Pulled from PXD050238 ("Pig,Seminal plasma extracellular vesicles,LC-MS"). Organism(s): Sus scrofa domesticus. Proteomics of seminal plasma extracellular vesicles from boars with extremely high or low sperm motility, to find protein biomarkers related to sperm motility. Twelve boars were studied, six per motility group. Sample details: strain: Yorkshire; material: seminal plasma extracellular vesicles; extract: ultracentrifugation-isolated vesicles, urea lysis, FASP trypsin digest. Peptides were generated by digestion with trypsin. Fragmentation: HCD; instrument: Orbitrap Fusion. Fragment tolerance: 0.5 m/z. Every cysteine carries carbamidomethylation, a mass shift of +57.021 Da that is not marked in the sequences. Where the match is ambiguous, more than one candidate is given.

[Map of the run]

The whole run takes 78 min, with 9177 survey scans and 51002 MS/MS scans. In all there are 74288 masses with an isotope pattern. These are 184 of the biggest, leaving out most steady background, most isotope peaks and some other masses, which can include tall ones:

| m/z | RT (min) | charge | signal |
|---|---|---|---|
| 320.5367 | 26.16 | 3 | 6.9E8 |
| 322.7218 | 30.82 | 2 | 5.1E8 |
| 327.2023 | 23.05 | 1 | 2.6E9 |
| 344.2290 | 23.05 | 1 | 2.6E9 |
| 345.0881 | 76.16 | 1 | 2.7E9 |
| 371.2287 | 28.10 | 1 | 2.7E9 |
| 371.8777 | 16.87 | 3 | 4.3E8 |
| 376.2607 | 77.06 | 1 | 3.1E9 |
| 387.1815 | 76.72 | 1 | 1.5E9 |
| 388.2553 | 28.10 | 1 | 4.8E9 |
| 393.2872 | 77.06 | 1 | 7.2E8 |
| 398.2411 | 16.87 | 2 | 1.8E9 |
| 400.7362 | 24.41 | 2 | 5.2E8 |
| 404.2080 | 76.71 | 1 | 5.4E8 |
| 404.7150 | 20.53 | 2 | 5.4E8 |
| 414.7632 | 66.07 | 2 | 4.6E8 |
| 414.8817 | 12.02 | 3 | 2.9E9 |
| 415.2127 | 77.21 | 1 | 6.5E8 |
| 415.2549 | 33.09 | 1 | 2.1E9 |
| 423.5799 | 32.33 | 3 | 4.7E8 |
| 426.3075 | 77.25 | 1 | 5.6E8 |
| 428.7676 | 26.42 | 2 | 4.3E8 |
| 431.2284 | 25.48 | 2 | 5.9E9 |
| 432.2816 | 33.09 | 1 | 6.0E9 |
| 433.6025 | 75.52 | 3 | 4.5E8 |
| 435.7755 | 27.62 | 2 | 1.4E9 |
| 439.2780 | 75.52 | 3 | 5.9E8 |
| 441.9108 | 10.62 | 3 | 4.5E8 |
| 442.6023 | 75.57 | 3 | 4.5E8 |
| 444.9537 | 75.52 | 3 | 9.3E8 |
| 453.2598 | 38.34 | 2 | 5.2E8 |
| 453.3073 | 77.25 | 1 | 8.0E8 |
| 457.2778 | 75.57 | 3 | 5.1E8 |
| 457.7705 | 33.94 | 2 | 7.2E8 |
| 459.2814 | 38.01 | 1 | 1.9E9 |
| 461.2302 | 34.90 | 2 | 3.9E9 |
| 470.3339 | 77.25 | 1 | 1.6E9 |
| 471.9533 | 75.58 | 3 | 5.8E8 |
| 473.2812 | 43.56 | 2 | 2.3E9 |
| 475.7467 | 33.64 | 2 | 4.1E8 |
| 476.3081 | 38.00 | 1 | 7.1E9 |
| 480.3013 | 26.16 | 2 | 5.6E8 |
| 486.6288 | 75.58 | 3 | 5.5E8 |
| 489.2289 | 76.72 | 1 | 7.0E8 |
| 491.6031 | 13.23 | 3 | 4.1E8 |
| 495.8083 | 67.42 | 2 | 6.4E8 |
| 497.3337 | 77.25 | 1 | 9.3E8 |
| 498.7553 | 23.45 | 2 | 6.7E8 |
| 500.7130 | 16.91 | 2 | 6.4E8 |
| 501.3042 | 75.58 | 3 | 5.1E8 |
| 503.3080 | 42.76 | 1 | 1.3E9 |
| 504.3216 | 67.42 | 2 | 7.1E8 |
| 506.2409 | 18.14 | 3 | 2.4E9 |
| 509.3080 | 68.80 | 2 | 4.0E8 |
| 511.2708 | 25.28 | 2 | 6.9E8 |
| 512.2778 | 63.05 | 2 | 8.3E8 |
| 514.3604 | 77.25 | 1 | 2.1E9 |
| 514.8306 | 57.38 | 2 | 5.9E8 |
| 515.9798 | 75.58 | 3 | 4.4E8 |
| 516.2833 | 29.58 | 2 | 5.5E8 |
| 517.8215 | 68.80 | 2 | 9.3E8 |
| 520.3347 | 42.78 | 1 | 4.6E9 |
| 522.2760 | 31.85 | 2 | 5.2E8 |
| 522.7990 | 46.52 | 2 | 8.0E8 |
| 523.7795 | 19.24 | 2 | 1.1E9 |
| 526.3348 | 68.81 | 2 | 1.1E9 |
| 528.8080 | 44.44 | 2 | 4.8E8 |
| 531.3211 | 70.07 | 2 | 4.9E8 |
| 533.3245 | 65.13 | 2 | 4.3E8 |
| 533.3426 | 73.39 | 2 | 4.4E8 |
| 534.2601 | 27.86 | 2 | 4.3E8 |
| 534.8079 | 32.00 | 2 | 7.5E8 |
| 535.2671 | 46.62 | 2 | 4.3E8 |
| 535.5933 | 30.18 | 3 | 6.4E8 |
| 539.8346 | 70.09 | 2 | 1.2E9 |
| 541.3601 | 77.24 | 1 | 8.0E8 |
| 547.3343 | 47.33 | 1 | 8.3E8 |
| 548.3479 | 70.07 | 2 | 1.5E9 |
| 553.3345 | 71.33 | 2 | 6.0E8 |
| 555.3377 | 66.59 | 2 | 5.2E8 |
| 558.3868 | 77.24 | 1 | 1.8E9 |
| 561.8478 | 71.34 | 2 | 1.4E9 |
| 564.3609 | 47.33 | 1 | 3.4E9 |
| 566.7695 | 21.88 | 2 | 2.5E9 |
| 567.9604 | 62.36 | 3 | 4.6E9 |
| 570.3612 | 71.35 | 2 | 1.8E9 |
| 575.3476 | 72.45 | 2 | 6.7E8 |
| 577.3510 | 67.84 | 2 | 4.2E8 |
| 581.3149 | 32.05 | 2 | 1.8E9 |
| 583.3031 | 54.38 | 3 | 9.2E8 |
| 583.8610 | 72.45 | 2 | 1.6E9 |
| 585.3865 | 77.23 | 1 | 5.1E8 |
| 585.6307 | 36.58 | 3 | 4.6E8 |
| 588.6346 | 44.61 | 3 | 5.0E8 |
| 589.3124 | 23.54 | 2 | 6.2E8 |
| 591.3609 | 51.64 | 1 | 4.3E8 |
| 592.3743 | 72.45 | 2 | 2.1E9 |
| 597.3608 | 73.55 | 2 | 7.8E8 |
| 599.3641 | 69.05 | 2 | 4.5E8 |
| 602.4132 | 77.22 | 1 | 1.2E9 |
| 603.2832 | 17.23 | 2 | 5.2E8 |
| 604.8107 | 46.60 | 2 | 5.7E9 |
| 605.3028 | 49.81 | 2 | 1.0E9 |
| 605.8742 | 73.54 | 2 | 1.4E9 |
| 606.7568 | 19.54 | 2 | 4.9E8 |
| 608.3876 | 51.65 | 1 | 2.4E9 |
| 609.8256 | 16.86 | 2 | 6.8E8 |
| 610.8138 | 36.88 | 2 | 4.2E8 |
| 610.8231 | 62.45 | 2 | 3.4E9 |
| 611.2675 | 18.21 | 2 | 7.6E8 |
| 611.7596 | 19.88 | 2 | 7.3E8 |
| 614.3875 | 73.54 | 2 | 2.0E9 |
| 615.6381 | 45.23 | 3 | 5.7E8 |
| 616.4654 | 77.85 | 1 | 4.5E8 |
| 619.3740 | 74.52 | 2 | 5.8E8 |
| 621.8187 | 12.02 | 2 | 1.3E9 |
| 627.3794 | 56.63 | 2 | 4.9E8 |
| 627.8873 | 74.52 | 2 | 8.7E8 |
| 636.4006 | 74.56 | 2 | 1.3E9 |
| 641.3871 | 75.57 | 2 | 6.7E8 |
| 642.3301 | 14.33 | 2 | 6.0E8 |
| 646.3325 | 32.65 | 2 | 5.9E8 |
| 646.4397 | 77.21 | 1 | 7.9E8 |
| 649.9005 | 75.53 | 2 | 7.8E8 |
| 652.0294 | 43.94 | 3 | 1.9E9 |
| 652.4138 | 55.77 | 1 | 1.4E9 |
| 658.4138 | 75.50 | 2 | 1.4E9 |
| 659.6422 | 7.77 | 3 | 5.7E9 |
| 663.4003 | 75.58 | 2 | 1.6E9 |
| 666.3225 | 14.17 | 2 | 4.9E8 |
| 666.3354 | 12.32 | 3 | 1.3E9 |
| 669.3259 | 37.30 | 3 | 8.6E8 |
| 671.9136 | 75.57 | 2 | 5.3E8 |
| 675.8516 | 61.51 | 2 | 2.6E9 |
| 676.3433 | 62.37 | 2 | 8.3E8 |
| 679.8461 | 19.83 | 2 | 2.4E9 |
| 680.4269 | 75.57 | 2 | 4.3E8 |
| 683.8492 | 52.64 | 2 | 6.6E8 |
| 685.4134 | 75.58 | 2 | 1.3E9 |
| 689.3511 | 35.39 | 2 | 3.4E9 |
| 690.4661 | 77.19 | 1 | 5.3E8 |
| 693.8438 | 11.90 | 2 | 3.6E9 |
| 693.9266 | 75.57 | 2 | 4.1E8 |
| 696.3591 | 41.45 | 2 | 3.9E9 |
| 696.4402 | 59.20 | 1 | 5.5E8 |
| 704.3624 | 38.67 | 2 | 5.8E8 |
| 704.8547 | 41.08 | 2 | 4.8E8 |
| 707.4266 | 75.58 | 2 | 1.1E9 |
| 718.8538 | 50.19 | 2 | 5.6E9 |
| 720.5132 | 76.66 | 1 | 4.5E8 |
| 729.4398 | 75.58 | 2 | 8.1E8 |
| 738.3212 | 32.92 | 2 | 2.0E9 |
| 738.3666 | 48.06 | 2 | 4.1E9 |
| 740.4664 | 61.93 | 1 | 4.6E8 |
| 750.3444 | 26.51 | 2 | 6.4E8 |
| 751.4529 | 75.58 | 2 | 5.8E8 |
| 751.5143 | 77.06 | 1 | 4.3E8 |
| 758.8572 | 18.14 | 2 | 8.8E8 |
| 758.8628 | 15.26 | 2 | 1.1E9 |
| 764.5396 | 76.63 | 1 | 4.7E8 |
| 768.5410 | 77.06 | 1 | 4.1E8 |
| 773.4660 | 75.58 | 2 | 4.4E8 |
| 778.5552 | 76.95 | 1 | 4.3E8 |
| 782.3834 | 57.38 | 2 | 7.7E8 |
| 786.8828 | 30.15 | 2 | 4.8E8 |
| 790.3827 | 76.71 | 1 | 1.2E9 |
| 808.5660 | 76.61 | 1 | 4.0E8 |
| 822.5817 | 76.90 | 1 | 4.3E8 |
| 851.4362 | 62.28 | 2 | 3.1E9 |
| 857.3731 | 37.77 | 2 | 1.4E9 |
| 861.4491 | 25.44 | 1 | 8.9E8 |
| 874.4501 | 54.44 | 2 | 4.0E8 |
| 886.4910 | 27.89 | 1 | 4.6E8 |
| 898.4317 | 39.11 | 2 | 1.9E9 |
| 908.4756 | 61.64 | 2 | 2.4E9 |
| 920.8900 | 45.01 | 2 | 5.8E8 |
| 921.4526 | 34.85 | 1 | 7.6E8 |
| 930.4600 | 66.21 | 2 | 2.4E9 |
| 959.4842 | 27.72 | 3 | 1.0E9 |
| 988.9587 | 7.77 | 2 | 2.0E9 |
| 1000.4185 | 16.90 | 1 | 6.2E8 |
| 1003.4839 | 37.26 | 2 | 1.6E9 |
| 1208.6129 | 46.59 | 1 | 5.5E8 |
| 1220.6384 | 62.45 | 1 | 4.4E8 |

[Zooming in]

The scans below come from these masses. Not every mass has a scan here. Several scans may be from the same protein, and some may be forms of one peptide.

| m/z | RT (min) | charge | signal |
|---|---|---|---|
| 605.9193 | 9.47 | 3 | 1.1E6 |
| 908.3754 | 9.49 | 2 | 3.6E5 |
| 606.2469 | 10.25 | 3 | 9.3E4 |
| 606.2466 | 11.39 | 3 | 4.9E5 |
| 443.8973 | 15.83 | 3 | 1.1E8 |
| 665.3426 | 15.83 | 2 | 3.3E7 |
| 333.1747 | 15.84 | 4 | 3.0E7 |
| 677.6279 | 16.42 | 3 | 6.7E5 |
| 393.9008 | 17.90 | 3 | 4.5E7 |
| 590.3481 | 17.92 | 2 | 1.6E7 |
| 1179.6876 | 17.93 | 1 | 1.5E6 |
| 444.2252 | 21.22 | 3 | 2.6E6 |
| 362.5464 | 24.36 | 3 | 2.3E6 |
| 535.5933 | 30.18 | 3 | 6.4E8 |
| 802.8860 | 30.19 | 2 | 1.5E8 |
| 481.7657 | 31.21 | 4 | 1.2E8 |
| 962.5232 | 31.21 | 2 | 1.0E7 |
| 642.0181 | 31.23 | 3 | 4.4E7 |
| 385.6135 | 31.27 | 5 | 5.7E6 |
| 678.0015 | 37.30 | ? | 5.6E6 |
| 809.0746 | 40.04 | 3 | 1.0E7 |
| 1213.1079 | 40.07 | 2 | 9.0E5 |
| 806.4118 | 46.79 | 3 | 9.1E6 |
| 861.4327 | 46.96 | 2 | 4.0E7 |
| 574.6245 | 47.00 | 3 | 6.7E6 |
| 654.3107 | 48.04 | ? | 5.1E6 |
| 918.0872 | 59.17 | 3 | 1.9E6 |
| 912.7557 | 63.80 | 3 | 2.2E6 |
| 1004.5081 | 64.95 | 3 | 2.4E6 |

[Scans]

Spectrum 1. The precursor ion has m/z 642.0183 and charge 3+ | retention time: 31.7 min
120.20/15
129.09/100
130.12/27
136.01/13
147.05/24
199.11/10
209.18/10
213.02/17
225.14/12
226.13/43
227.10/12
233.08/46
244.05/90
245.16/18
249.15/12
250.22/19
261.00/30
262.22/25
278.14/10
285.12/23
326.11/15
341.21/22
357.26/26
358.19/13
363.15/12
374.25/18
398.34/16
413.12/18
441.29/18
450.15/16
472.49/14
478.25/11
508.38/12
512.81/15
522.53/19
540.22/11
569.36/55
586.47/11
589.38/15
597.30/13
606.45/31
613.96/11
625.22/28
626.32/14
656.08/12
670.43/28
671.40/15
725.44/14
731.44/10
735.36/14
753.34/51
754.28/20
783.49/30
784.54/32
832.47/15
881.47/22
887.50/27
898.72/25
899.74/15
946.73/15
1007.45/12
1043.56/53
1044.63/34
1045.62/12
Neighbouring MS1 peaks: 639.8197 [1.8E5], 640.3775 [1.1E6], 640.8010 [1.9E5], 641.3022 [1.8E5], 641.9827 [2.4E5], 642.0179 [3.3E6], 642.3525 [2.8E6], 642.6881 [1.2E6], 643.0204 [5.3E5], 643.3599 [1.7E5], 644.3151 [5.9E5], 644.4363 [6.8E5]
Assignment: KPDQHFKPYLTPDLPK
Probability correct: 99%
Alternatives: none in contention
Source protein: Ectonucleotide pyrophosphatase/phosphodiesterase family member 3 (ENPP3, K7GMV8)
Fragment assignments: 147.05: y1, 244.05: y2, 357.26: y3, 569.36: y5, 670.43: y6, 783.49: y7, 1043.56: y9, 522.53: y9^2+, 586.47: y10^2+, 898.72: y15^2+, 226.13: b2, 341.21: b3, 606.45: b5, 753.34: b6, 881.47: b7, 784.54: b13^2+, 129.09: y1-H2O, 209.18: b2-NH3, 735.36: b6-H2O, 441.29: b7^2+ or a4, 120.20: immonium F, 136.01: immonium Y, 671.40: y6 13C, 754.28: b6 13C, 1044.63: y9 13C

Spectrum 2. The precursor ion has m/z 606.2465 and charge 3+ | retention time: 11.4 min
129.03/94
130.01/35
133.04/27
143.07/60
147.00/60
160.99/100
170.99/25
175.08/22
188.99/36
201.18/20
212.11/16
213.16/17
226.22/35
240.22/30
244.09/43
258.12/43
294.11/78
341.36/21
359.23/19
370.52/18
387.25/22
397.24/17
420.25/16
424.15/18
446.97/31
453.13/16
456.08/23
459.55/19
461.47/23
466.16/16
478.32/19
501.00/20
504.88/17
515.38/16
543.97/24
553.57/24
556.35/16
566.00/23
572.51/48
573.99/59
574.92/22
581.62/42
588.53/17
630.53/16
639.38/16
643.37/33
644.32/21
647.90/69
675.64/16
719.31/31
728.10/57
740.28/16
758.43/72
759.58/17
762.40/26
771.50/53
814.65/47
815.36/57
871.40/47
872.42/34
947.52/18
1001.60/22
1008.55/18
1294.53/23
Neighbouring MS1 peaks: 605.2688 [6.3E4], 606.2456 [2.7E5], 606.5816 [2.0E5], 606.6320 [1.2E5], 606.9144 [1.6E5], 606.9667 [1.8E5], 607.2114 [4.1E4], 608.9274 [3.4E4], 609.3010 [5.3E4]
Assignment: TSSSCGGGN[Deamidated]HGYNNEFK
Probability correct: 40%
Alternatives: TSSSCGGGNHGYNN[Deamidated]EFK (confidence 25%); TSSSCGGGNHGYN[Deamidated]NEFK (confidence 25%)
Too few site-determining ions to place the modification firmly.
Source protein: Ectonucleotide pyrophosphatase/phosphodiesterase family member 3 (ENPP3, K7GMV8)
Fragment assignments (first sequence): 147.00: y1, 294.11: y2, 212.11: y3^2+, 871.40: y7, 1008.55: y8, 504.88: y8^2+, 1294.53: y12, 647.90: y12^2+, 728.10: y13^2+, 771.50: y14^2+, 814.65: y15^2+, 572.51: y16^3+, 188.99: b2, 129.03: y1-H2O, 170.99: b2-H2O, 258.12: b3-H2O, 160.99: a2, 762.40: b15^2+ or y14-H2O^2+

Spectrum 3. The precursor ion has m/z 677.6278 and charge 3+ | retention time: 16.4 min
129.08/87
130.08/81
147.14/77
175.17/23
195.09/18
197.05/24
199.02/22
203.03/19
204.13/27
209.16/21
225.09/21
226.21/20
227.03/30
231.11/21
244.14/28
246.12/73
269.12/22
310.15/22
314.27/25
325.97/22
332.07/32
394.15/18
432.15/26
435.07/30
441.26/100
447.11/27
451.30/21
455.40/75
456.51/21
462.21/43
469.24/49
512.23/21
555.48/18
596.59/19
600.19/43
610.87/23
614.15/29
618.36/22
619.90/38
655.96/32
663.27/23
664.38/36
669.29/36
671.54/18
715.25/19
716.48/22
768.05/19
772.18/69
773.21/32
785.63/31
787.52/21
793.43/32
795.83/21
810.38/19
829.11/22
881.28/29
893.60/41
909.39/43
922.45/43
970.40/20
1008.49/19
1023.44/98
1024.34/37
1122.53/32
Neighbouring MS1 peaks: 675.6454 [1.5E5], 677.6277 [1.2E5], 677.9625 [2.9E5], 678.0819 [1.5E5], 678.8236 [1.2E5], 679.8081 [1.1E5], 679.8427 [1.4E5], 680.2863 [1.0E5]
Assignment: SKTSSSCGGGNHGYNNEFK
Probability correct: 90%
Alternatives: none in contention
Source protein: Ectonucleotide pyrophosphatase/phosphodiesterase family member 3 (ENPP3, K7GMV8)
Fragment assignments: 147.14: y1, 269.12: y4^2+, 1008.49: y8, 1122.53: y9, 394.15: y10^3+, 432.15: y12^3+, 246.12: b5^2+, 909.39: b10, 455.40: b10^2+, 1023.44: b11, 512.23: b11^2+, 129.08: y1-H2O, 795.83: b16-H2O^2+, 1024.34: b11 13C

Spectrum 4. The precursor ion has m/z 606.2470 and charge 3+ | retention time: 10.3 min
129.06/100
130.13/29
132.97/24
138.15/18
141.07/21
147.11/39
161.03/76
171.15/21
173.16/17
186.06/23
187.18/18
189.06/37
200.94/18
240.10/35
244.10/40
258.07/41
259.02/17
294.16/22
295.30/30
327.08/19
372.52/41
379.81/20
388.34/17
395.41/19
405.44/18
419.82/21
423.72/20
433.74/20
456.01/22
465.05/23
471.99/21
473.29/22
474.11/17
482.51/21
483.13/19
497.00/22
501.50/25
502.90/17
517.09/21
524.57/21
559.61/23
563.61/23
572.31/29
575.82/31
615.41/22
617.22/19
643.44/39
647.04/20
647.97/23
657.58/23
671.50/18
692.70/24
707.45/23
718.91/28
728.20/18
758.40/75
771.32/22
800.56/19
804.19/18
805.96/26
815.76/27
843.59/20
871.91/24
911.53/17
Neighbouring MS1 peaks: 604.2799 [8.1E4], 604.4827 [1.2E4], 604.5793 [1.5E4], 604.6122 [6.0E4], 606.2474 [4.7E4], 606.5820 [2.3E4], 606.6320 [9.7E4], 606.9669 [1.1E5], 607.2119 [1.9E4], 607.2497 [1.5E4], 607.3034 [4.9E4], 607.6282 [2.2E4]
Assignment: TSSSCGGGNHGYNN[Deamidated]EFK
Probability correct: 55%
Alternatives: TSSSCGGGNHGYN[Deamidated]NEFK (confidence 35%)
Too few site-determining ions to place the modification firmly.
Source protein: Ectonucleotide pyrophosphatase/phosphodiesterase family member 3 (ENPP3, K7GMV8)
Fragment assignments (first sequence): 147.11: y1, 294.16: y2, 647.97: y12^2+, 771.32: y14^2+, 189.06: b2, 473.29: b10^2+, 129.06: y1-H2O, 171.15: b2-H2O, 258.07: b3-H2O, 161.03: a2

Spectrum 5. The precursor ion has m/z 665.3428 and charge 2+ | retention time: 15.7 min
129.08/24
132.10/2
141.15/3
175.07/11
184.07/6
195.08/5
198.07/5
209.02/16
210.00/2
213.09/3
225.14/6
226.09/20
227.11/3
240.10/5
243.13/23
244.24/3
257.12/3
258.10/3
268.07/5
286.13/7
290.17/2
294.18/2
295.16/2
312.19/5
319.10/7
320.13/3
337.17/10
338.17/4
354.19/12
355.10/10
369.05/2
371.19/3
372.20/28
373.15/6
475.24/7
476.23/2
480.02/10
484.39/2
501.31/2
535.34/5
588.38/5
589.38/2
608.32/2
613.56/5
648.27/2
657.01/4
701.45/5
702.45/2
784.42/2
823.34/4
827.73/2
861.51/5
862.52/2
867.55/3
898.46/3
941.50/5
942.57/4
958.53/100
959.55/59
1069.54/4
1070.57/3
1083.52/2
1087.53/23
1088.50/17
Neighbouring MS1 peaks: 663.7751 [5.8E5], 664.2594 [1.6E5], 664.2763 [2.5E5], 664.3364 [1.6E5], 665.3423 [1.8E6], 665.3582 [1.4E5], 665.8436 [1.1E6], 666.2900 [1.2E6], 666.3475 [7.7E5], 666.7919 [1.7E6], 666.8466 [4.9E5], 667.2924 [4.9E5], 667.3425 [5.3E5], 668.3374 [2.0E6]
Assignment: NKEPCLLYHR
Probability correct: 99%
Alternatives: none in contention
Source protein: Ectonucleotide pyrophosphatase/phosphodiesterase family member 3 (ENPP3, K7GMV8)
Fragment assignments: 175.07: y1, 312.19: y2, 475.24: y3, 588.38: y4, 701.45: y5, 861.51: y6, 958.53: y7, 480.02: y7^2+, 1087.53: y8, 243.13: b2, 372.20: b3, 294.18: y2-H2O, 295.16: y2-NH3, 941.50: y7-NH3, 1069.54: y8-H2O, 225.14: b2-H2O, 226.09: b2-NH3, 354.19: b3-H2O, 373.15: b3 13C, 476.23: y3 13C, 589.38: y4 13C, 702.45: y5 13C, 862.52: y6 13C, 959.55: y7 13C, 1088.50: y8 13C

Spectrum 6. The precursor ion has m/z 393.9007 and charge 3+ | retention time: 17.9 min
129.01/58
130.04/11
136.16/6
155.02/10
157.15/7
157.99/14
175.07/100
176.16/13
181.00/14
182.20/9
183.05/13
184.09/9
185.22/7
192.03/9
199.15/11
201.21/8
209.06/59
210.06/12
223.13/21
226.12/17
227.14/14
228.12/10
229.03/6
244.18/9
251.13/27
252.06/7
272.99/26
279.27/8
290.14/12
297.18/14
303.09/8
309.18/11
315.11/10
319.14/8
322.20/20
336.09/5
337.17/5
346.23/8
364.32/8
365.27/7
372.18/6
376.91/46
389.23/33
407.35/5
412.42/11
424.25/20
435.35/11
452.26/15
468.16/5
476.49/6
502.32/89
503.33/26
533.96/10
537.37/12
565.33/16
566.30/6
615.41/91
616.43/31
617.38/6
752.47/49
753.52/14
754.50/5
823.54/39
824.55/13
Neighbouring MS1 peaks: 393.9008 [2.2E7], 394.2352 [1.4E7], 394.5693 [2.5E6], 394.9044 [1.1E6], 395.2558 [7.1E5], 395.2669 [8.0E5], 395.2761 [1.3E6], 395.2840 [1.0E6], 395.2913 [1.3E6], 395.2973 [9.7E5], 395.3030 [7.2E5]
Assignment: IDKAHLLVDR
Probability correct: 99%
Alternatives: none in contention
Source protein: Ectonucleotide pyrophosphatase/phosphodiesterase family member 3 (ENPP3, K7GMV8)
Fragment assignments: 175.07: y1, 290.14: y2, 389.23: y3, 502.32: y4, 615.41: y5, 752.47: y6, 376.91: y6^2+, 823.54: y7, 412.42: y7^2+, 476.49: y8^2+, 533.96: y9^2+, 565.33: b5, 157.15: y1-H2O, 372.18: y3-NH3, 201.21: a2, 566.30: b5 13C, 616.43: y5 13C, 753.52: y6 13C, 824.55: y7 13C

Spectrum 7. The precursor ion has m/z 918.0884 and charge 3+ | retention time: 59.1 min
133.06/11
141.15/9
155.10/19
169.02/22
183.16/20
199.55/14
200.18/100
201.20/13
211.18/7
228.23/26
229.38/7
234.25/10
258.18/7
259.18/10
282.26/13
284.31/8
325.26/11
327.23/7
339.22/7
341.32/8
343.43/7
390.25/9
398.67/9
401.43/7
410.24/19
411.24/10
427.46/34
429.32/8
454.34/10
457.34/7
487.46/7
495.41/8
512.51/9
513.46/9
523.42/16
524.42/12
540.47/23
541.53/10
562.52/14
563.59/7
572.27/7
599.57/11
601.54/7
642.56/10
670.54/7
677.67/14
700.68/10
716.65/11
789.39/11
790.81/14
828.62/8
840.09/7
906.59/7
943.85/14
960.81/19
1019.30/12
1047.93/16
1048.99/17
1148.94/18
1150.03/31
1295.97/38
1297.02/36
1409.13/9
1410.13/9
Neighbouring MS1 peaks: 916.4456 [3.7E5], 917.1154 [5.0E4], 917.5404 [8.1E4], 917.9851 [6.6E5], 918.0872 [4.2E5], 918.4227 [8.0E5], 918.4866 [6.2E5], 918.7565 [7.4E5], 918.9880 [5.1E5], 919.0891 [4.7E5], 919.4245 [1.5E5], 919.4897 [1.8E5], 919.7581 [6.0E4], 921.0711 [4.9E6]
Assignment: NLDNCVNIILLADHGM[Oxidation]DQTYCEK
Probability correct: 90%
Alternatives: none in contention
Source protein: Ectonucleotide pyrophosphatase/phosphodiesterase family member 3 (ENPP3, K7GMV8)
Fragment assignments: 599.57: y4, 828.62: y6, 1019.30: y17^2+, 1148.94: y19^2+, 343.43: b3, 457.34: b4, 716.65: b6, 677.67: b12^2+, 840.09: y14-H2O^2+, 200.18: a2, 700.68: y5 or y11^2+, 943.85: b8 or y7

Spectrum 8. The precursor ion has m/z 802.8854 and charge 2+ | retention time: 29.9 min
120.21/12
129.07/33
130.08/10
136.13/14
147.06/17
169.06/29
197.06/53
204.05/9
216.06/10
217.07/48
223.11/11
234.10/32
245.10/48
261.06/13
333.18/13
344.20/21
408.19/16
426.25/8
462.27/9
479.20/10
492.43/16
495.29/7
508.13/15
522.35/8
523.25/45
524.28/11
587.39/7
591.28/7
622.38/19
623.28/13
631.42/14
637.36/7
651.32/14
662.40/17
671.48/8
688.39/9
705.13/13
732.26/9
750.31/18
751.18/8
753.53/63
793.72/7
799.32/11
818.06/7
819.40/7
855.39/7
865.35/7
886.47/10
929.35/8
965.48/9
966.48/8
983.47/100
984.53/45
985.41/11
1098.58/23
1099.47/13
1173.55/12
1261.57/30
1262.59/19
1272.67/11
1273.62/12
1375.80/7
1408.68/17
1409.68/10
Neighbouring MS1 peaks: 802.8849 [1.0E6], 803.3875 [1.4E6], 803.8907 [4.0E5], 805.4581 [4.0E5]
Assignment: VPFYDPSHAEEVSK
Probability correct: 99%
Alternatives: none in contention
Source protein: Ectonucleotide pyrophosphatase/phosphodiesterase family member 3 (ENPP3, K7GMV8)
Fragment assignments: 147.06: y1, 234.10: y2, 333.18: y3, 462.27: y4, 591.28: y5, 662.40: y6, 799.32: y7, 886.47: y8, 983.47: y9, 492.43: y9^2+, 1098.58: y10, 1261.57: y11, 631.42: y11^2+, 1408.68: y12, 753.53: y13^2+, 197.06: b2, 344.20: b3, 622.38: b5, 1272.67: b11, 129.07: y1-H2O, 216.06: y2-H2O, 217.07: y2-NH3, 965.48: y9-H2O, 169.06: a2, 479.20: a4, 120.21: immonium F, 136.13: immonium Y, 984.53: y9 13C, 1099.47: y10 13C, 1262.59: y11 13C, 1409.68: y12 13C

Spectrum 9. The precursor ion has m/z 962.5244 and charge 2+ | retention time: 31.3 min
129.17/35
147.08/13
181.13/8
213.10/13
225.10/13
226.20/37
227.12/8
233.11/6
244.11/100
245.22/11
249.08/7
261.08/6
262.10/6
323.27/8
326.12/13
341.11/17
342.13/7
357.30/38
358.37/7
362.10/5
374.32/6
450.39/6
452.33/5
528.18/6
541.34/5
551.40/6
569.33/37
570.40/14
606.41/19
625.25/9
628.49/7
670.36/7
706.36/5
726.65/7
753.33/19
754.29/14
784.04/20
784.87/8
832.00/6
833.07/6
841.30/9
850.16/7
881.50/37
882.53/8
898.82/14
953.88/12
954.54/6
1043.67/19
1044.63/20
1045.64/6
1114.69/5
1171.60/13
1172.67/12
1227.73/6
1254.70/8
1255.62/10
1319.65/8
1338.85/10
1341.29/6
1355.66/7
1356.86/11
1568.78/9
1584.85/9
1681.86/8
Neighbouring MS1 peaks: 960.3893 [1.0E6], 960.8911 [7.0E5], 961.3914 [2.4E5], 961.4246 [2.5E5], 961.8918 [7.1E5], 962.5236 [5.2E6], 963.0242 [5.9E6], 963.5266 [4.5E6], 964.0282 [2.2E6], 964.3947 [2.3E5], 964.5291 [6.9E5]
Same neutral mass as scan 1, at another charge and at about the same time. Recurring here: that scan's b7, y1, y2, y3, y5, y6, y9 and y15^2+.
Assignment: KPDQHFKPYLTPDLPK
Probability correct: 99%
Alternatives: none in contention
Source protein: Ectonucleotide pyrophosphatase/phosphodiesterase family member 3 (ENPP3, K7GMV8)
Fragment assignments: 147.08: y1, 244.11: y2, 357.30: y3, 569.33: y5, 670.36: y6, 1043.67: y9, 1171.60: y10, 850.16: y14^2+, 898.82: y15^2+, 226.20: b2, 341.11: b3, 606.41: b5, 753.33: b6, 881.50: b7, 1254.70: b10, 1355.66: b11, 129.17: y1-H2O, 551.40: y5-H2O, 1681.86: y14-NH3, 323.27: b3-H2O, 452.33: b4-NH3, 358.37: y3 13C, 570.40: y5 13C, 882.53: b7 13C, 1172.67: y10 13C

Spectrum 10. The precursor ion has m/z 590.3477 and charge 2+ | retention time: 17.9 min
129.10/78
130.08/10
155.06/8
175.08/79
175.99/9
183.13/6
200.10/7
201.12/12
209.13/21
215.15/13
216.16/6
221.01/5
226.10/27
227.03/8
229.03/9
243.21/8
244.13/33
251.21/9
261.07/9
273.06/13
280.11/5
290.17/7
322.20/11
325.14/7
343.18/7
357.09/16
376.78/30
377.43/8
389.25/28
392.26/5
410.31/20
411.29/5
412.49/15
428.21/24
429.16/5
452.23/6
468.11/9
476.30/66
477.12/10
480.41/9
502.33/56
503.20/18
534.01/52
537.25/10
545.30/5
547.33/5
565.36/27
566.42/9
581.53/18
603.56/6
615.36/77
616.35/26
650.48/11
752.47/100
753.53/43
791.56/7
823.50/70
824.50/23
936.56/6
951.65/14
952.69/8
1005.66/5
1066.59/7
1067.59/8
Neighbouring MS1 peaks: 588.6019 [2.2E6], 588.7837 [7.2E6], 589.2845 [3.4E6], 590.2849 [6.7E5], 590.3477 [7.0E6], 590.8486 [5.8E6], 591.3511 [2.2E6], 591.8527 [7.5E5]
Same neutral mass as scan 6, at another charge and at about the same time. The peaks in common include scan 6's y4, y5, y6, y6^2+, y7, y7^2+, y8^2+ and y9^2+.
Assignment: IDKAHLLVDR
Probability correct: 99%
Alternatives: none in contention
Source protein: Ectonucleotide pyrophosphatase/phosphodiesterase family member 3 (ENPP3, K7GMV8)
Fragment assignments: 175.08: y1, 290.17: y2, 389.25: y3, 502.33: y4, 615.36: y5, 752.47: y6, 376.78: y6^2+, 823.50: y7, 412.49: y7^2+, 951.65: y8, 476.30: y8^2+, 1066.59: y9, 534.01: y9^2+, 229.03: b2, 357.09: b3, 428.21: b4, 565.36: b5, 791.56: b7, 1005.66: b9, 273.06: y2-NH3, 410.31: b4-H2O, 547.33: b5-H2O, 201.12: a2, 581.53: p-H2O^2+, 429.16: b4 13C, 503.20: y4 13C, 566.42: b5 13C, 616.35: y5 13C, 753.53: y6 13C, 824.50: y7 13C, 952.69: y8 13C

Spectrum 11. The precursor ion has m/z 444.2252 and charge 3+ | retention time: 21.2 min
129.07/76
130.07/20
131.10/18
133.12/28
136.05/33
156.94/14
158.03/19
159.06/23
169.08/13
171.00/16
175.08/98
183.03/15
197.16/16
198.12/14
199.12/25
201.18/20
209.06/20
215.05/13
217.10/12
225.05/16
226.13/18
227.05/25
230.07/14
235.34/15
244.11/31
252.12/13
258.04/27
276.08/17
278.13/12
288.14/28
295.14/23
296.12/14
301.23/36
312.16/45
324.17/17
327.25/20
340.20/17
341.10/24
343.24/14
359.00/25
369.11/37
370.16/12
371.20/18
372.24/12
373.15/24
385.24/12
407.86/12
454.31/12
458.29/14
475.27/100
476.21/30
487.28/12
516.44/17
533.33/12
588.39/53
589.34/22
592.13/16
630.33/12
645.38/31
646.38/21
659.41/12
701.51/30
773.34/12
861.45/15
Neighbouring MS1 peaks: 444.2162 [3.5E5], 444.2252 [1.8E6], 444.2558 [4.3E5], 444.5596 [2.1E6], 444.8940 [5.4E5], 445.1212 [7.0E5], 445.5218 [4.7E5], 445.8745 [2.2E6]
Compared with scan 5, the neutral mass is about 0.98 Da heavier. Shared peaks include that scan's y1, y2, y3, y4, y5 and y6.
Assignment: N[Deamidated]KEPCLLYHR
Probability correct: 98%
Alternatives: none in contention
Source protein: Ectonucleotide pyrophosphatase/phosphodiesterase family member 3 (ENPP3, K7GMV8)
Fragment assignments: 175.08: y1, 312.16: y2, 475.27: y3, 588.39: y4, 701.51: y5, 861.45: y6, 244.11: b2, 373.15: b3, 630.33: b5, 158.03: y1-NH3, 226.13: b2-H2O, 227.05: b2-NH3, 295.14: y2-NH3 or y4^2+, 136.05: immonium Y, 476.21: y3 13C, 589.34: y4 13C

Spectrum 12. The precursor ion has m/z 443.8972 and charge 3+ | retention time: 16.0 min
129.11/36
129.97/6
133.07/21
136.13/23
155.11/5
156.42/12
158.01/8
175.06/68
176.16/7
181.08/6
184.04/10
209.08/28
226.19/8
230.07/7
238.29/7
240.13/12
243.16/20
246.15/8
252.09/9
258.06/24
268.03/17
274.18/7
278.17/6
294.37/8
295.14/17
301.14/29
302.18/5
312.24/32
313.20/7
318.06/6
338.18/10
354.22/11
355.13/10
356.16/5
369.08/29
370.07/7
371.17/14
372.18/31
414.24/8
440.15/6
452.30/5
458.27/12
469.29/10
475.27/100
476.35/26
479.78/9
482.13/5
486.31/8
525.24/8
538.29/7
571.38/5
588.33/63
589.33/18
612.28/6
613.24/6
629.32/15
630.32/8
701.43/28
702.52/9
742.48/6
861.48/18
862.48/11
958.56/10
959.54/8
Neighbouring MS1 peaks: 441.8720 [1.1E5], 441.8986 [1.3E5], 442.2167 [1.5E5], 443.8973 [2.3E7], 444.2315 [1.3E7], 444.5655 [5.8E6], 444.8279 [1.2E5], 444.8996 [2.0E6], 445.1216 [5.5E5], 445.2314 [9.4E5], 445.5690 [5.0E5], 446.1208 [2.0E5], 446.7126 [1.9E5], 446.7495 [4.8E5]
The same neutral mass as scan 5, at another charge and at about the same time. The peaks in common include scan 5's y1, y2, y3, y4, y5, y6, y7 and y7^2+.
Assignment: NKEPCLLYHR
Probability correct: 99%
Alternatives: none in contention
Source protein: Ectonucleotide pyrophosphatase/phosphodiesterase family member 3 (ENPP3, K7GMV8)
Fragment assignments: 175.06: y1, 312.24: y2, 475.27: y3, 238.29: y3^2+, 588.33: y4, 701.43: y5, 861.48: y6, 958.56: y7, 479.78: y7^2+, 243.16: b2, 372.18: b3, 469.29: b4, 629.32: b5, 742.48: b6, 458.27: y3-NH3, 571.38: y4-NH3, 354.22: b3-H2O, 452.30: b4-NH3, 612.28: b5-NH3, 295.14: y2-NH3 or y4^2+, 136.13: immonium Y, 476.35: y3 13C, 589.33: y4 13C, 630.32: b5 13C, 702.52: y5 13C, 862.48: y6 13C

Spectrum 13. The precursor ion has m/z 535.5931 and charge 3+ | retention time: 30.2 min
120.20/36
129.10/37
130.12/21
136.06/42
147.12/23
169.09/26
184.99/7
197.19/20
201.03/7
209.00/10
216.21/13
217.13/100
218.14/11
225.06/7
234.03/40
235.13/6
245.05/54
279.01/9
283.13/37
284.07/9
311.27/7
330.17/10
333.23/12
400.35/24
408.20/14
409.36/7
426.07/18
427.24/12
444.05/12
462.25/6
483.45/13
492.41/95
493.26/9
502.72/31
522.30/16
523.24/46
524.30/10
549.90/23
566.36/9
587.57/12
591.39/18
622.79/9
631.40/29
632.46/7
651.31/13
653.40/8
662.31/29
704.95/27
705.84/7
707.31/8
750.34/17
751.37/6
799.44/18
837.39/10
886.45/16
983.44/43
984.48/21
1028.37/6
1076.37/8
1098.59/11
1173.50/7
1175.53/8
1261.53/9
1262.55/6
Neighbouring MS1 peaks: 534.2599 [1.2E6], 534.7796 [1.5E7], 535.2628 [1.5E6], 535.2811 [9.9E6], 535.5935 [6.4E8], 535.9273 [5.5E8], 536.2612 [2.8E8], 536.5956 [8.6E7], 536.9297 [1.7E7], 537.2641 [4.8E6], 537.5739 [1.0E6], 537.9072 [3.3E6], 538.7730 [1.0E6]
The same neutral mass as scan 8, at another charge and at about the same time. Shared peaks include that scan's y6, y7, y8, y9, y9^2+, y10, y11 and y11^2+.
Assignment: VPFYDPSHAEEVSK
Probability correct: 99%
Alternatives: none in contention
Source protein: Ectonucleotide pyrophosphatase/phosphodiesterase family member 3 (ENPP3, K7GMV8)
Fragment assignments: 147.12: y1, 234.03: y2, 333.23: y3, 462.25: y4, 591.39: y5, 662.31: y6, 799.44: y7, 400.35: y7^2+, 886.45: y8, 444.05: y8^2+, 983.44: y9, 492.41: y9^2+, 1098.59: y10, 549.90: y10^2+, 1261.53: y11, 631.40: y11^2+, 704.95: y12^2+, 502.72: y13^3+, 197.19: b2, 129.10: y1-H2O, 216.21: y2-H2O, 217.13: y2-NH3, 483.45: y9-H2O^2+, 169.09: a2, 120.20: immonium F, 136.06: immonium Y, 984.48: y9 13C, 1262.55: y11 13C

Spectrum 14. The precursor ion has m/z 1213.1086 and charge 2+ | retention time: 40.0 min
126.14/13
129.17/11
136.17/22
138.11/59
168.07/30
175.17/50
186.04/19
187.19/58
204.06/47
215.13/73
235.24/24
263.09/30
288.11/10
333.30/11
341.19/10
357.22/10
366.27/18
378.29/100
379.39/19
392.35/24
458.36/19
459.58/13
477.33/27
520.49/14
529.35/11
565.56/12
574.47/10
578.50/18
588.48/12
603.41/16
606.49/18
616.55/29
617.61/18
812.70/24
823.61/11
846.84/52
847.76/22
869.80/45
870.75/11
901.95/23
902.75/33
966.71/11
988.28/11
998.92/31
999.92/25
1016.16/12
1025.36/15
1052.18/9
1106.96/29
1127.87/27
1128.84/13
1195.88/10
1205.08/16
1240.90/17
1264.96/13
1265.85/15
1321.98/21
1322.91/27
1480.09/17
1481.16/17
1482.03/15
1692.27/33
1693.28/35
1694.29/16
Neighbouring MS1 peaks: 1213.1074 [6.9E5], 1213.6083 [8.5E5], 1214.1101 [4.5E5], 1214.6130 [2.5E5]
Assignment: TIYVEQPDSAGHEEGPVSAAVIR
Probability correct: 99%
Alternatives: none in contention
Source protein: Ectonucleotide pyrophosphatase/phosphodiesterase family member 3 (ENPP3, K7GMV8)
Fragment assignments: 175.17: y1, 458.36: y4, 529.35: y5, 616.55: y6, 812.70: y8, 869.80: y9, 998.92: y10, 1127.87: y11, 1264.96: y12, 1321.98: y13, 1480.09: y15, 1692.27: y17, 846.84: y17^2+, 215.13: b2, 378.29: b3, 477.33: b4, 606.49: b5, 588.48: b5-H2O, 187.19: a2, 578.50: a5, 1205.08: p-NH3^2+, 136.17: immonium Y, 379.39: b3 13C, 870.75: y9 13C, 1128.84: y11 13C, 1481.16: y15 13C, 1693.28: y17 13C

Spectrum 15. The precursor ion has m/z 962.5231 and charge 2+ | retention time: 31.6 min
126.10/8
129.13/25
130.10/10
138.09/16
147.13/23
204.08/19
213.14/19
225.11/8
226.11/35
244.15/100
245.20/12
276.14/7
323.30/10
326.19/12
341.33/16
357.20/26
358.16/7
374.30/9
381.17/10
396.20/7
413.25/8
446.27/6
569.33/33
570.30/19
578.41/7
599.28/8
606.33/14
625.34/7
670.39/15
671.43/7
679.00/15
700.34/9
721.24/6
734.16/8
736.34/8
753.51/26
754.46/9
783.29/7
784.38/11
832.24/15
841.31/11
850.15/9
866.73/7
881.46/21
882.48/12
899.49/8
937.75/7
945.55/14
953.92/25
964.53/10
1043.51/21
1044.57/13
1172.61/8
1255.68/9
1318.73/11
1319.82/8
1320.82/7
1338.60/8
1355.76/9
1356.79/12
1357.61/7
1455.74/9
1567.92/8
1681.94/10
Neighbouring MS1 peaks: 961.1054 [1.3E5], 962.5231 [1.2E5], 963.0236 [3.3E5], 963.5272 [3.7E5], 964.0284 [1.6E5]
The same neutral mass as scan 1, at another charge and at about the same time. Recurring here: scan 1's b7, b13^2+, y1, y2, y3, y5, y6 and y9.
Assignment: KPDQHFKPYLTPDLPK
Probability correct: 99%
Alternatives: none in contention
Source protein: Ectonucleotide pyrophosphatase/phosphodiesterase family member 3 (ENPP3, K7GMV8)
Fragment assignments: 147.13: y1, 244.15: y2, 357.20: y3, 569.33: y5, 670.39: y6, 1043.51: y9, 1318.73: y11, 1455.74: y12, 850.15: y14^2+, 226.11: b2, 341.33: b3, 606.33: b5, 753.51: b6, 881.46: b7, 1355.76: b11, 1567.92: b13, 784.38: b13^2+, 129.13: y1-H2O, 1681.94: y14-NH3, 323.30: b3-H2O, 736.34: b6-NH3, 1338.60: b11-NH3, 578.41: a5, 358.16: y3 13C, 671.43: y6 13C, 754.46: b6 13C, 882.48: b7 13C, 1044.57: y9 13C, 1319.82: y11 13C

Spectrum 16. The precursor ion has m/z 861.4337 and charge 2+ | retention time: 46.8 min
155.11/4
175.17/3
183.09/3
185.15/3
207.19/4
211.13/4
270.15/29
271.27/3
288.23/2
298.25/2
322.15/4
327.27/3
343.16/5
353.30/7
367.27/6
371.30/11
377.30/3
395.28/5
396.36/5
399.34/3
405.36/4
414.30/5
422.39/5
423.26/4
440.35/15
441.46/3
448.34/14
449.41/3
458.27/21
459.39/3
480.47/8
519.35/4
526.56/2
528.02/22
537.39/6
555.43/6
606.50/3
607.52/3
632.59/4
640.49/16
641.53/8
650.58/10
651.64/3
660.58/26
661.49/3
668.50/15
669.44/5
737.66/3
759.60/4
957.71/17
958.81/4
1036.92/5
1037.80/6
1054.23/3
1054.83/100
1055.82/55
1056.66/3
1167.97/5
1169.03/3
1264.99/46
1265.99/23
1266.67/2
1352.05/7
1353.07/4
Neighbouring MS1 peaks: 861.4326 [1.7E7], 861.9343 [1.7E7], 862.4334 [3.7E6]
Assignment: PGDTSPLPPTVPDCLR
Probability correct: 99%
Alternatives: none in contention
Source protein: Ectonucleotide pyrophosphatase/phosphodiesterase family member 3 (ENPP3, K7GMV8)
Fragment assignments: 175.17: y1, 288.23: y2, 448.34: y3, 660.58: y5, 759.60: y6, 957.71: y8, 1054.83: y9, 528.02: y9^2+, 1167.97: y10, 1264.99: y11, 1352.05: y12, 155.11: b2, 270.15: b3, 371.30: b4, 458.27: b5, 555.43: b6, 668.50: b7, 1037.80: y9-NH3, 353.30: b4-H2O, 440.35: b5-H2O, 537.39: b6-H2O, 650.58: b7-H2O, 640.49: a7, 737.66: a8, 441.46: b5-H2O 13C, 449.41: y3 13C, 459.39: b5 13C, 651.64: b7-H2O 13C, 661.49: y5 13C, 669.44: b7 13C, 958.81: y8 13C, 1055.82: y9 13C, 1169.03: y10 13C, 1265.99: y11 13C, 1353.07: y12 13C

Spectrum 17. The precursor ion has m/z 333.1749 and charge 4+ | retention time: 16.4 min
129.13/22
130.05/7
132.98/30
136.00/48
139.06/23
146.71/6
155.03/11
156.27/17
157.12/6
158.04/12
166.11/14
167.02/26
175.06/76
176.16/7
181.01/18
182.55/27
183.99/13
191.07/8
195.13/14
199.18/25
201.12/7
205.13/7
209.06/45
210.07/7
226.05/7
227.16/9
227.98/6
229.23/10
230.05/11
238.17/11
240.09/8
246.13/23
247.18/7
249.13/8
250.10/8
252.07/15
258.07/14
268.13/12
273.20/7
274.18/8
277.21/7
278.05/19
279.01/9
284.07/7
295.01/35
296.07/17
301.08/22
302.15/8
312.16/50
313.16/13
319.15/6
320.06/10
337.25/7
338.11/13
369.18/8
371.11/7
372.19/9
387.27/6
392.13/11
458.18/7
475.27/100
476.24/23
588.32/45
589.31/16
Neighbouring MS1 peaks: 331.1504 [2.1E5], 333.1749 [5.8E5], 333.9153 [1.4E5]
Same neutral mass as scan 5, in a different charge state. The peaks in common include that scan's b3, y1, y2, y3 and y4.
Assignment: NKEPCLLYHR
Probability correct: 98%
Alternatives: none in contention
Source protein: Ectonucleotide pyrophosphatase/phosphodiesterase family member 3 (ENPP3, K7GMV8)
Fragment assignments: 175.06: y1, 312.16: y2, 475.27: y3, 588.32: y4, 372.19: b3, 458.18: y3-NH3, 136.00: immonium Y, 476.24: y3 13C, 589.31: y4 13C

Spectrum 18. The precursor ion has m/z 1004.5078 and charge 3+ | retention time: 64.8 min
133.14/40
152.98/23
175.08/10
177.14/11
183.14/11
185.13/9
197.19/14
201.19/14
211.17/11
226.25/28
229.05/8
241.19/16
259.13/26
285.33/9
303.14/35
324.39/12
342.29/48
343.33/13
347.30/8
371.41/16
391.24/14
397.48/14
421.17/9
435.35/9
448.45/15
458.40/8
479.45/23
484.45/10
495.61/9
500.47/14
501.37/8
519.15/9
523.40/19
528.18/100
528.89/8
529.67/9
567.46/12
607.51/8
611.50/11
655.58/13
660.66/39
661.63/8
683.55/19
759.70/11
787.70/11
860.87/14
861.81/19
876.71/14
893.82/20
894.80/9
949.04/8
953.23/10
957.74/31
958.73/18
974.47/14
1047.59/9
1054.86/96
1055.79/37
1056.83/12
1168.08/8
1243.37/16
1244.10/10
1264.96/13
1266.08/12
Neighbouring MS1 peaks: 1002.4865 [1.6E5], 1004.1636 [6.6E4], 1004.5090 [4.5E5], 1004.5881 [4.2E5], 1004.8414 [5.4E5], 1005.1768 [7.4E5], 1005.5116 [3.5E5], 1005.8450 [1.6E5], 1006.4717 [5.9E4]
Compared with scan 16, this peptide measures about 1289.65 Da heavier. Shared peaks include scan 16's y1, y3, y5, y6, y8, y9 and y11.
Assignment: MPLWSSYTVPKPGDTSPLPPTVPDCLR
Probability correct: 99%
Alternatives: none in contention
Source protein: Ectonucleotide pyrophosphatase/phosphodiesterase family member 3 (ENPP3, K7GMV8)
Fragment assignments: 175.08: y1, 448.45: y3, 660.66: y5, 759.70: y6, 957.74: y8, 479.45: y8^2+, 1054.86: y9, 1264.96: y11, 861.81: y16^2+, 974.47: y18^2+, 229.05: b2, 342.29: b3, 324.39: b3-H2O, 201.19: a2, 500.47: a4, 528.18: y9^2+ or b4, 661.63: y5 13C, 958.73: y8 13C, 1055.79: y9 13C, 1266.08: y11 13C

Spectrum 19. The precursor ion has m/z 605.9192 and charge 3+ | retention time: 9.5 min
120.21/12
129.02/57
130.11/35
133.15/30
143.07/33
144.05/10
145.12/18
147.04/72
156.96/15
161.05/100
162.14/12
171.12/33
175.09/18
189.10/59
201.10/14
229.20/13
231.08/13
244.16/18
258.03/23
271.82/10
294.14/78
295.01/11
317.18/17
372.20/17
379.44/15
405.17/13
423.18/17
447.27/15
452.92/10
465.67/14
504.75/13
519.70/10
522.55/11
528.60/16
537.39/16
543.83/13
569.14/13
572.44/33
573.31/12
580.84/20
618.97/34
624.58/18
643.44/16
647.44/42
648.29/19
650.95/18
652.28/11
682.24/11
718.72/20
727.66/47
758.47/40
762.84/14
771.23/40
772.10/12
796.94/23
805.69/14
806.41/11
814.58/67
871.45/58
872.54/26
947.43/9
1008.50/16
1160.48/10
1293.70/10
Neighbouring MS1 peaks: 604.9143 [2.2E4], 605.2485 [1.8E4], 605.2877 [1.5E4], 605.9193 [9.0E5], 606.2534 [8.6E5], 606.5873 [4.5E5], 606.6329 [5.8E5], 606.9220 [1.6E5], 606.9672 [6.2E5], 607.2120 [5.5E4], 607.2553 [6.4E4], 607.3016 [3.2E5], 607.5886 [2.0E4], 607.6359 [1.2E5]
Assignment: TSSSCGGGNHGYNNEFK
Probability correct: 99%
Alternatives: none in contention
Source protein: Ectonucleotide pyrophosphatase/phosphodiesterase family member 3 (ENPP3, K7GMV8)
Fragment assignments: 147.04: y1, 294.14: y2, 423.18: y3, 537.39: y4, 871.45: y7, 1008.50: y8, 504.75: y8^2+, 618.97: y11^2+, 1293.70: y12, 647.44: y12^2+, 727.66: y13^2+, 771.23: y14^2+, 572.44: y16^3+, 189.10: b2, 129.02: y1-H2O, 171.12: b2-H2O, 258.03: b3-H2O, 161.05: a2, 814.58: y15^2+ or y6, 120.21: immonium F, 872.54: y7 13C

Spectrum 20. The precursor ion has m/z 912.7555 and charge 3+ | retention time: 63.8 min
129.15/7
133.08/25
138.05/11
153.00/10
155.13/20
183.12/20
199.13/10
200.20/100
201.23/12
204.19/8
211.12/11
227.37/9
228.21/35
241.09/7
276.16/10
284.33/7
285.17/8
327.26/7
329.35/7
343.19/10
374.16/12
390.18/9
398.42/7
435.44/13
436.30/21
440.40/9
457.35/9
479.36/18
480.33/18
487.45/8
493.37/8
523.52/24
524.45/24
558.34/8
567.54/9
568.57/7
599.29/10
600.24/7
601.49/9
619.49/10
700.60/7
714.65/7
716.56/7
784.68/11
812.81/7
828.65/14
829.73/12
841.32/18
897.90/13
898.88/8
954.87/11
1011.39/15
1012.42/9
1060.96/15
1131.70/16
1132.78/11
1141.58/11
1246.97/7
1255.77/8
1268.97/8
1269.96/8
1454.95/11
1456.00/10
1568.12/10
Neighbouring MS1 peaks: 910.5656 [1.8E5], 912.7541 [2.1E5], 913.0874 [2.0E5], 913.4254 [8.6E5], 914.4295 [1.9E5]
Compared with scan 7, this peptide measures about 16.00 Da lighter. The peaks in common include that scan's b3, b4, b6 and y6. Shifted by that mass, divided by the ion's charge: that scan's y17^2+ to 1011.39.
Assignment: NLDNCVNIILLADHGMDQTYCEK
Probability correct: 99%
Alternatives: none in contention
Source protein: Ectonucleotide pyrophosphatase/phosphodiesterase family member 3 (ENPP3, K7GMV8)
Fragment assignments: 276.16: y2, 436.30: y3, 700.60: y5, 828.65: y6, 1131.70: y9, 1454.95: y12, 1568.12: y13, 784.68: y13^2+, 523.52: y13^3+, 841.32: y14^2+, 1011.39: y17^2+, 228.21: b2, 343.19: b3, 457.35: b4, 716.56: b6, 440.40: b4-NH3, 200.20: a2, 897.90: b16^2+ or y15^2+, 1060.96: y18^2+ or b19-H2O^2+, 1132.78: y9 13C, 1456.00: y12 13C

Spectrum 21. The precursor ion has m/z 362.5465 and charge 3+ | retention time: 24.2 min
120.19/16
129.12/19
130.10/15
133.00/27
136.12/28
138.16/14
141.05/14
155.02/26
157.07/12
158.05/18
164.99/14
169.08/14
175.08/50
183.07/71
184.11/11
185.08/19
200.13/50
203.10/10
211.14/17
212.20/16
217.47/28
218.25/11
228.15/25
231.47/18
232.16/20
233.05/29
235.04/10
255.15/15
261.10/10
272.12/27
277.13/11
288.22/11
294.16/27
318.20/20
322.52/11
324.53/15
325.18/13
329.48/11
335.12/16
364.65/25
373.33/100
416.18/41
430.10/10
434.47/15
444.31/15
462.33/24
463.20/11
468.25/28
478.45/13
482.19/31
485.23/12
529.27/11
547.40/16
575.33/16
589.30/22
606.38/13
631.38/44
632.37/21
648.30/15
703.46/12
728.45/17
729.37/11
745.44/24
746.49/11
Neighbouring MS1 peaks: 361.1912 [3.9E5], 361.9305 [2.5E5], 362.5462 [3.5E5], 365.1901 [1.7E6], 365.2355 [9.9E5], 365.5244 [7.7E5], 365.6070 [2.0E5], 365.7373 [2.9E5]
Assignment: LNLPYGRPR
Probability correct: 99%
Alternatives: none in contention
Source protein: Ectonucleotide pyrophosphatase/phosphodiesterase family member 3 (ENPP3, K7GMV8)
Fragment assignments: 175.08: y1, 272.12: y2, 485.23: y4, 648.30: y5, 745.44: y6, 373.33: y6^2+, 228.15: b2, 200.13: a2, 136.12: immonium Y, 746.49: y6 13C

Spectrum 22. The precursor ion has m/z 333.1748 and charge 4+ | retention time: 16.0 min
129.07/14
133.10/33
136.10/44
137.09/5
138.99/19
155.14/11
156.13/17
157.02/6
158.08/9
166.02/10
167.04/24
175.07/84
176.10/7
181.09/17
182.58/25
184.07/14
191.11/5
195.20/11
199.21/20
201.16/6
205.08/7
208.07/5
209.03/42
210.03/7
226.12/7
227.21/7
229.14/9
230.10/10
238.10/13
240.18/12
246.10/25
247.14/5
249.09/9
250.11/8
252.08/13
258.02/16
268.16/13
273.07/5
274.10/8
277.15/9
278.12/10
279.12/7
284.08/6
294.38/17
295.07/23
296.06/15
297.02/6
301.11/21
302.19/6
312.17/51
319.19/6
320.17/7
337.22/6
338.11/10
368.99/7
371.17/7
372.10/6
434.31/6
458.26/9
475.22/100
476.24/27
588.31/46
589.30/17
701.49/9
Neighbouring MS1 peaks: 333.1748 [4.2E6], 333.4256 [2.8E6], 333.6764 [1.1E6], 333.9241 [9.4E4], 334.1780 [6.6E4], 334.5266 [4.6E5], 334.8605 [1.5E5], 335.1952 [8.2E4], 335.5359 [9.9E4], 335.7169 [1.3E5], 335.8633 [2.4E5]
Same neutral mass as scan 12, in a different charge state and at about the same time. Recurring here: scan 12's y1, y2, y3, y4 and y5.
Assignment: NKEPCLLYHR
Probability correct: 99%
Alternatives: none in contention
Source protein: Ectonucleotide pyrophosphatase/phosphodiesterase family member 3 (ENPP3, K7GMV8)
Fragment assignments: 175.07: y1, 312.17: y2, 475.22: y3, 588.31: y4, 701.49: y5, 158.08: y1-NH3, 136.10: immonium Y, 476.24: y3 13C, 589.30: y4 13C

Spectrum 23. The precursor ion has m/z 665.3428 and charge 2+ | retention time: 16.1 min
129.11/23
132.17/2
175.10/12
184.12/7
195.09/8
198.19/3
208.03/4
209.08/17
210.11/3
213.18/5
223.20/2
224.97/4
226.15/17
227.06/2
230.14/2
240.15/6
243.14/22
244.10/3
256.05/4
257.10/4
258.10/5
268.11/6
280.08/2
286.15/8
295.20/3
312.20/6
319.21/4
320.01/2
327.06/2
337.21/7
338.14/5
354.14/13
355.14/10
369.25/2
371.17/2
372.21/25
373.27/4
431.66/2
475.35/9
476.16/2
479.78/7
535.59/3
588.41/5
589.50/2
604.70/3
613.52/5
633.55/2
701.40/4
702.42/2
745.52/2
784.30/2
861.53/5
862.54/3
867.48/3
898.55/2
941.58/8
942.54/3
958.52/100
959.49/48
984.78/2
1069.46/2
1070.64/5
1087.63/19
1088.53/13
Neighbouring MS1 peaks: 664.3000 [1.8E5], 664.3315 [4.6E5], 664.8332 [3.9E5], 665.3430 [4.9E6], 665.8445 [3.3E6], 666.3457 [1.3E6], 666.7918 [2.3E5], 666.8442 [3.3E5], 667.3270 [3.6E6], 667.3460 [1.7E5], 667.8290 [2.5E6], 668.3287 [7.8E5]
Same precursor as scan 5 and at about the same time. The peaks in common include scan 5's y2, y3, y4, y5, y6, y7, y7^2+ and y8.
Assignment: NKEPCLLYHR
Probability correct: 99%
Alternatives: none in contention
Source protein: Ectonucleotide pyrophosphatase/phosphodiesterase family member 3 (ENPP3, K7GMV8)
Fragment assignments: 175.10: y1, 312.20: y2, 475.35: y3, 588.41: y4, 701.40: y5, 861.53: y6, 958.52: y7, 479.78: y7^2+, 1087.63: y8, 243.14: b2, 372.21: b3, 295.20: y2-NH3, 941.58: y7-NH3, 1069.46: y8-H2O, 226.15: b2-NH3, 354.14: b3-H2O, 373.27: b3 13C, 476.16: y3 13C, 589.50: y4 13C, 702.42: y5 13C, 862.54: y6 13C, 942.54: y7-NH3 13C, 959.49: y7 13C, 1088.53: y8 13C

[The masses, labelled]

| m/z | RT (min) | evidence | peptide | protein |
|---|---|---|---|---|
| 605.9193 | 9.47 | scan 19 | TSSSCGGGNHGYNNEFK | ENPP3 |
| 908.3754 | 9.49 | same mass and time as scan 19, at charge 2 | TSSSCGGGNHGYNNEFK | ENPP3 |
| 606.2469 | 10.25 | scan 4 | TSSSCGGGNHGYNN[Deamidated]EFK (site uncertain) | ENPP3 |
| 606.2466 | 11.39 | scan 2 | TSSSCGGGN[Deamidated]HGYNNEFK (site uncertain) | ENPP3 |
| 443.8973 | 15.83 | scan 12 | NKEPCLLYHR | ENPP3 |
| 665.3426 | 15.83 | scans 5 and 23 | NKEPCLLYHR | ENPP3 |
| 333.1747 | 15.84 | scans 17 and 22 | NKEPCLLYHR | ENPP3 |
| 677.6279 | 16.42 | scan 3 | SKTSSSCGGGNHGYNNEFK | ENPP3 |
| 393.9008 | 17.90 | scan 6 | IDKAHLLVDR | ENPP3 |
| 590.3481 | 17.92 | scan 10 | IDKAHLLVDR | ENPP3 |
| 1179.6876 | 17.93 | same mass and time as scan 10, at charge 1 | IDKAHLLVDR | ENPP3 |
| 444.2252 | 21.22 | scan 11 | N[Deamidated]KEPCLLYHR | ENPP3 |
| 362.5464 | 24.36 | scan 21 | LNLPYGRPR | ENPP3 |
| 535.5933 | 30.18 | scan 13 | VPFYDPSHAEEVSK | ENPP3 |
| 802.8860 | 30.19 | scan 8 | VPFYDPSHAEEVSK | ENPP3 |
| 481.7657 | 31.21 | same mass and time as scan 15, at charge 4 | KPDQHFKPYLTPDLPK | ENPP3 |
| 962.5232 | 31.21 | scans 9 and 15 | KPDQHFKPYLTPDLPK | ENPP3 |
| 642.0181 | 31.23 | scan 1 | KPDQHFKPYLTPDLPK | ENPP3 |
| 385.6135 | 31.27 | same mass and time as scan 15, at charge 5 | KPDQHFKPYLTPDLPK | ENPP3 |
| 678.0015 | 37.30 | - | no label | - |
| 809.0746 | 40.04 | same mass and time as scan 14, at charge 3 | TIYVEQPDSAGHEEGPVSAAVIR | ENPP3 |
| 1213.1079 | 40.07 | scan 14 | TIYVEQPDSAGHEEGPVSAAVIR | ENPP3 |
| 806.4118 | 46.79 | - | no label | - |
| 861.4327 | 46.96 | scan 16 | PGDTSPLPPTVPDCLR | ENPP3 |
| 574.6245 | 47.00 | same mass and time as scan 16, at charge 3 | PGDTSPLPPTVPDCLR | ENPP3 |
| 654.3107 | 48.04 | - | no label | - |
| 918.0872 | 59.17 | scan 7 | NLDNCVNIILLADHGM[Oxidation]DQTYCEK | ENPP3 |
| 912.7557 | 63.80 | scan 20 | NLDNCVNIILLADHGMDQTYCEK | ENPP3 |
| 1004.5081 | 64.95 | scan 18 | MPLWSSYTVPKPGDTSPLPPTVPDCLR | ENPP3 |

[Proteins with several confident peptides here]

- Scans 1, 2, 3, 4, 5, 6, 7, 8, 9, 10, 11, 12, 13, 14, 15, 16, 17, 18, 19, 20, 21, 22 and 23: 11 peptides of Ectonucleotide pyrophosphatase/phosphodiesterase family member 3 (ENPP3, K7GMV8). These scans cover residues 318-340, 360-382, 430-445, 455-464, 471-489, 544-557, 605-613, 618-627 and 639-665 of its 874 residues.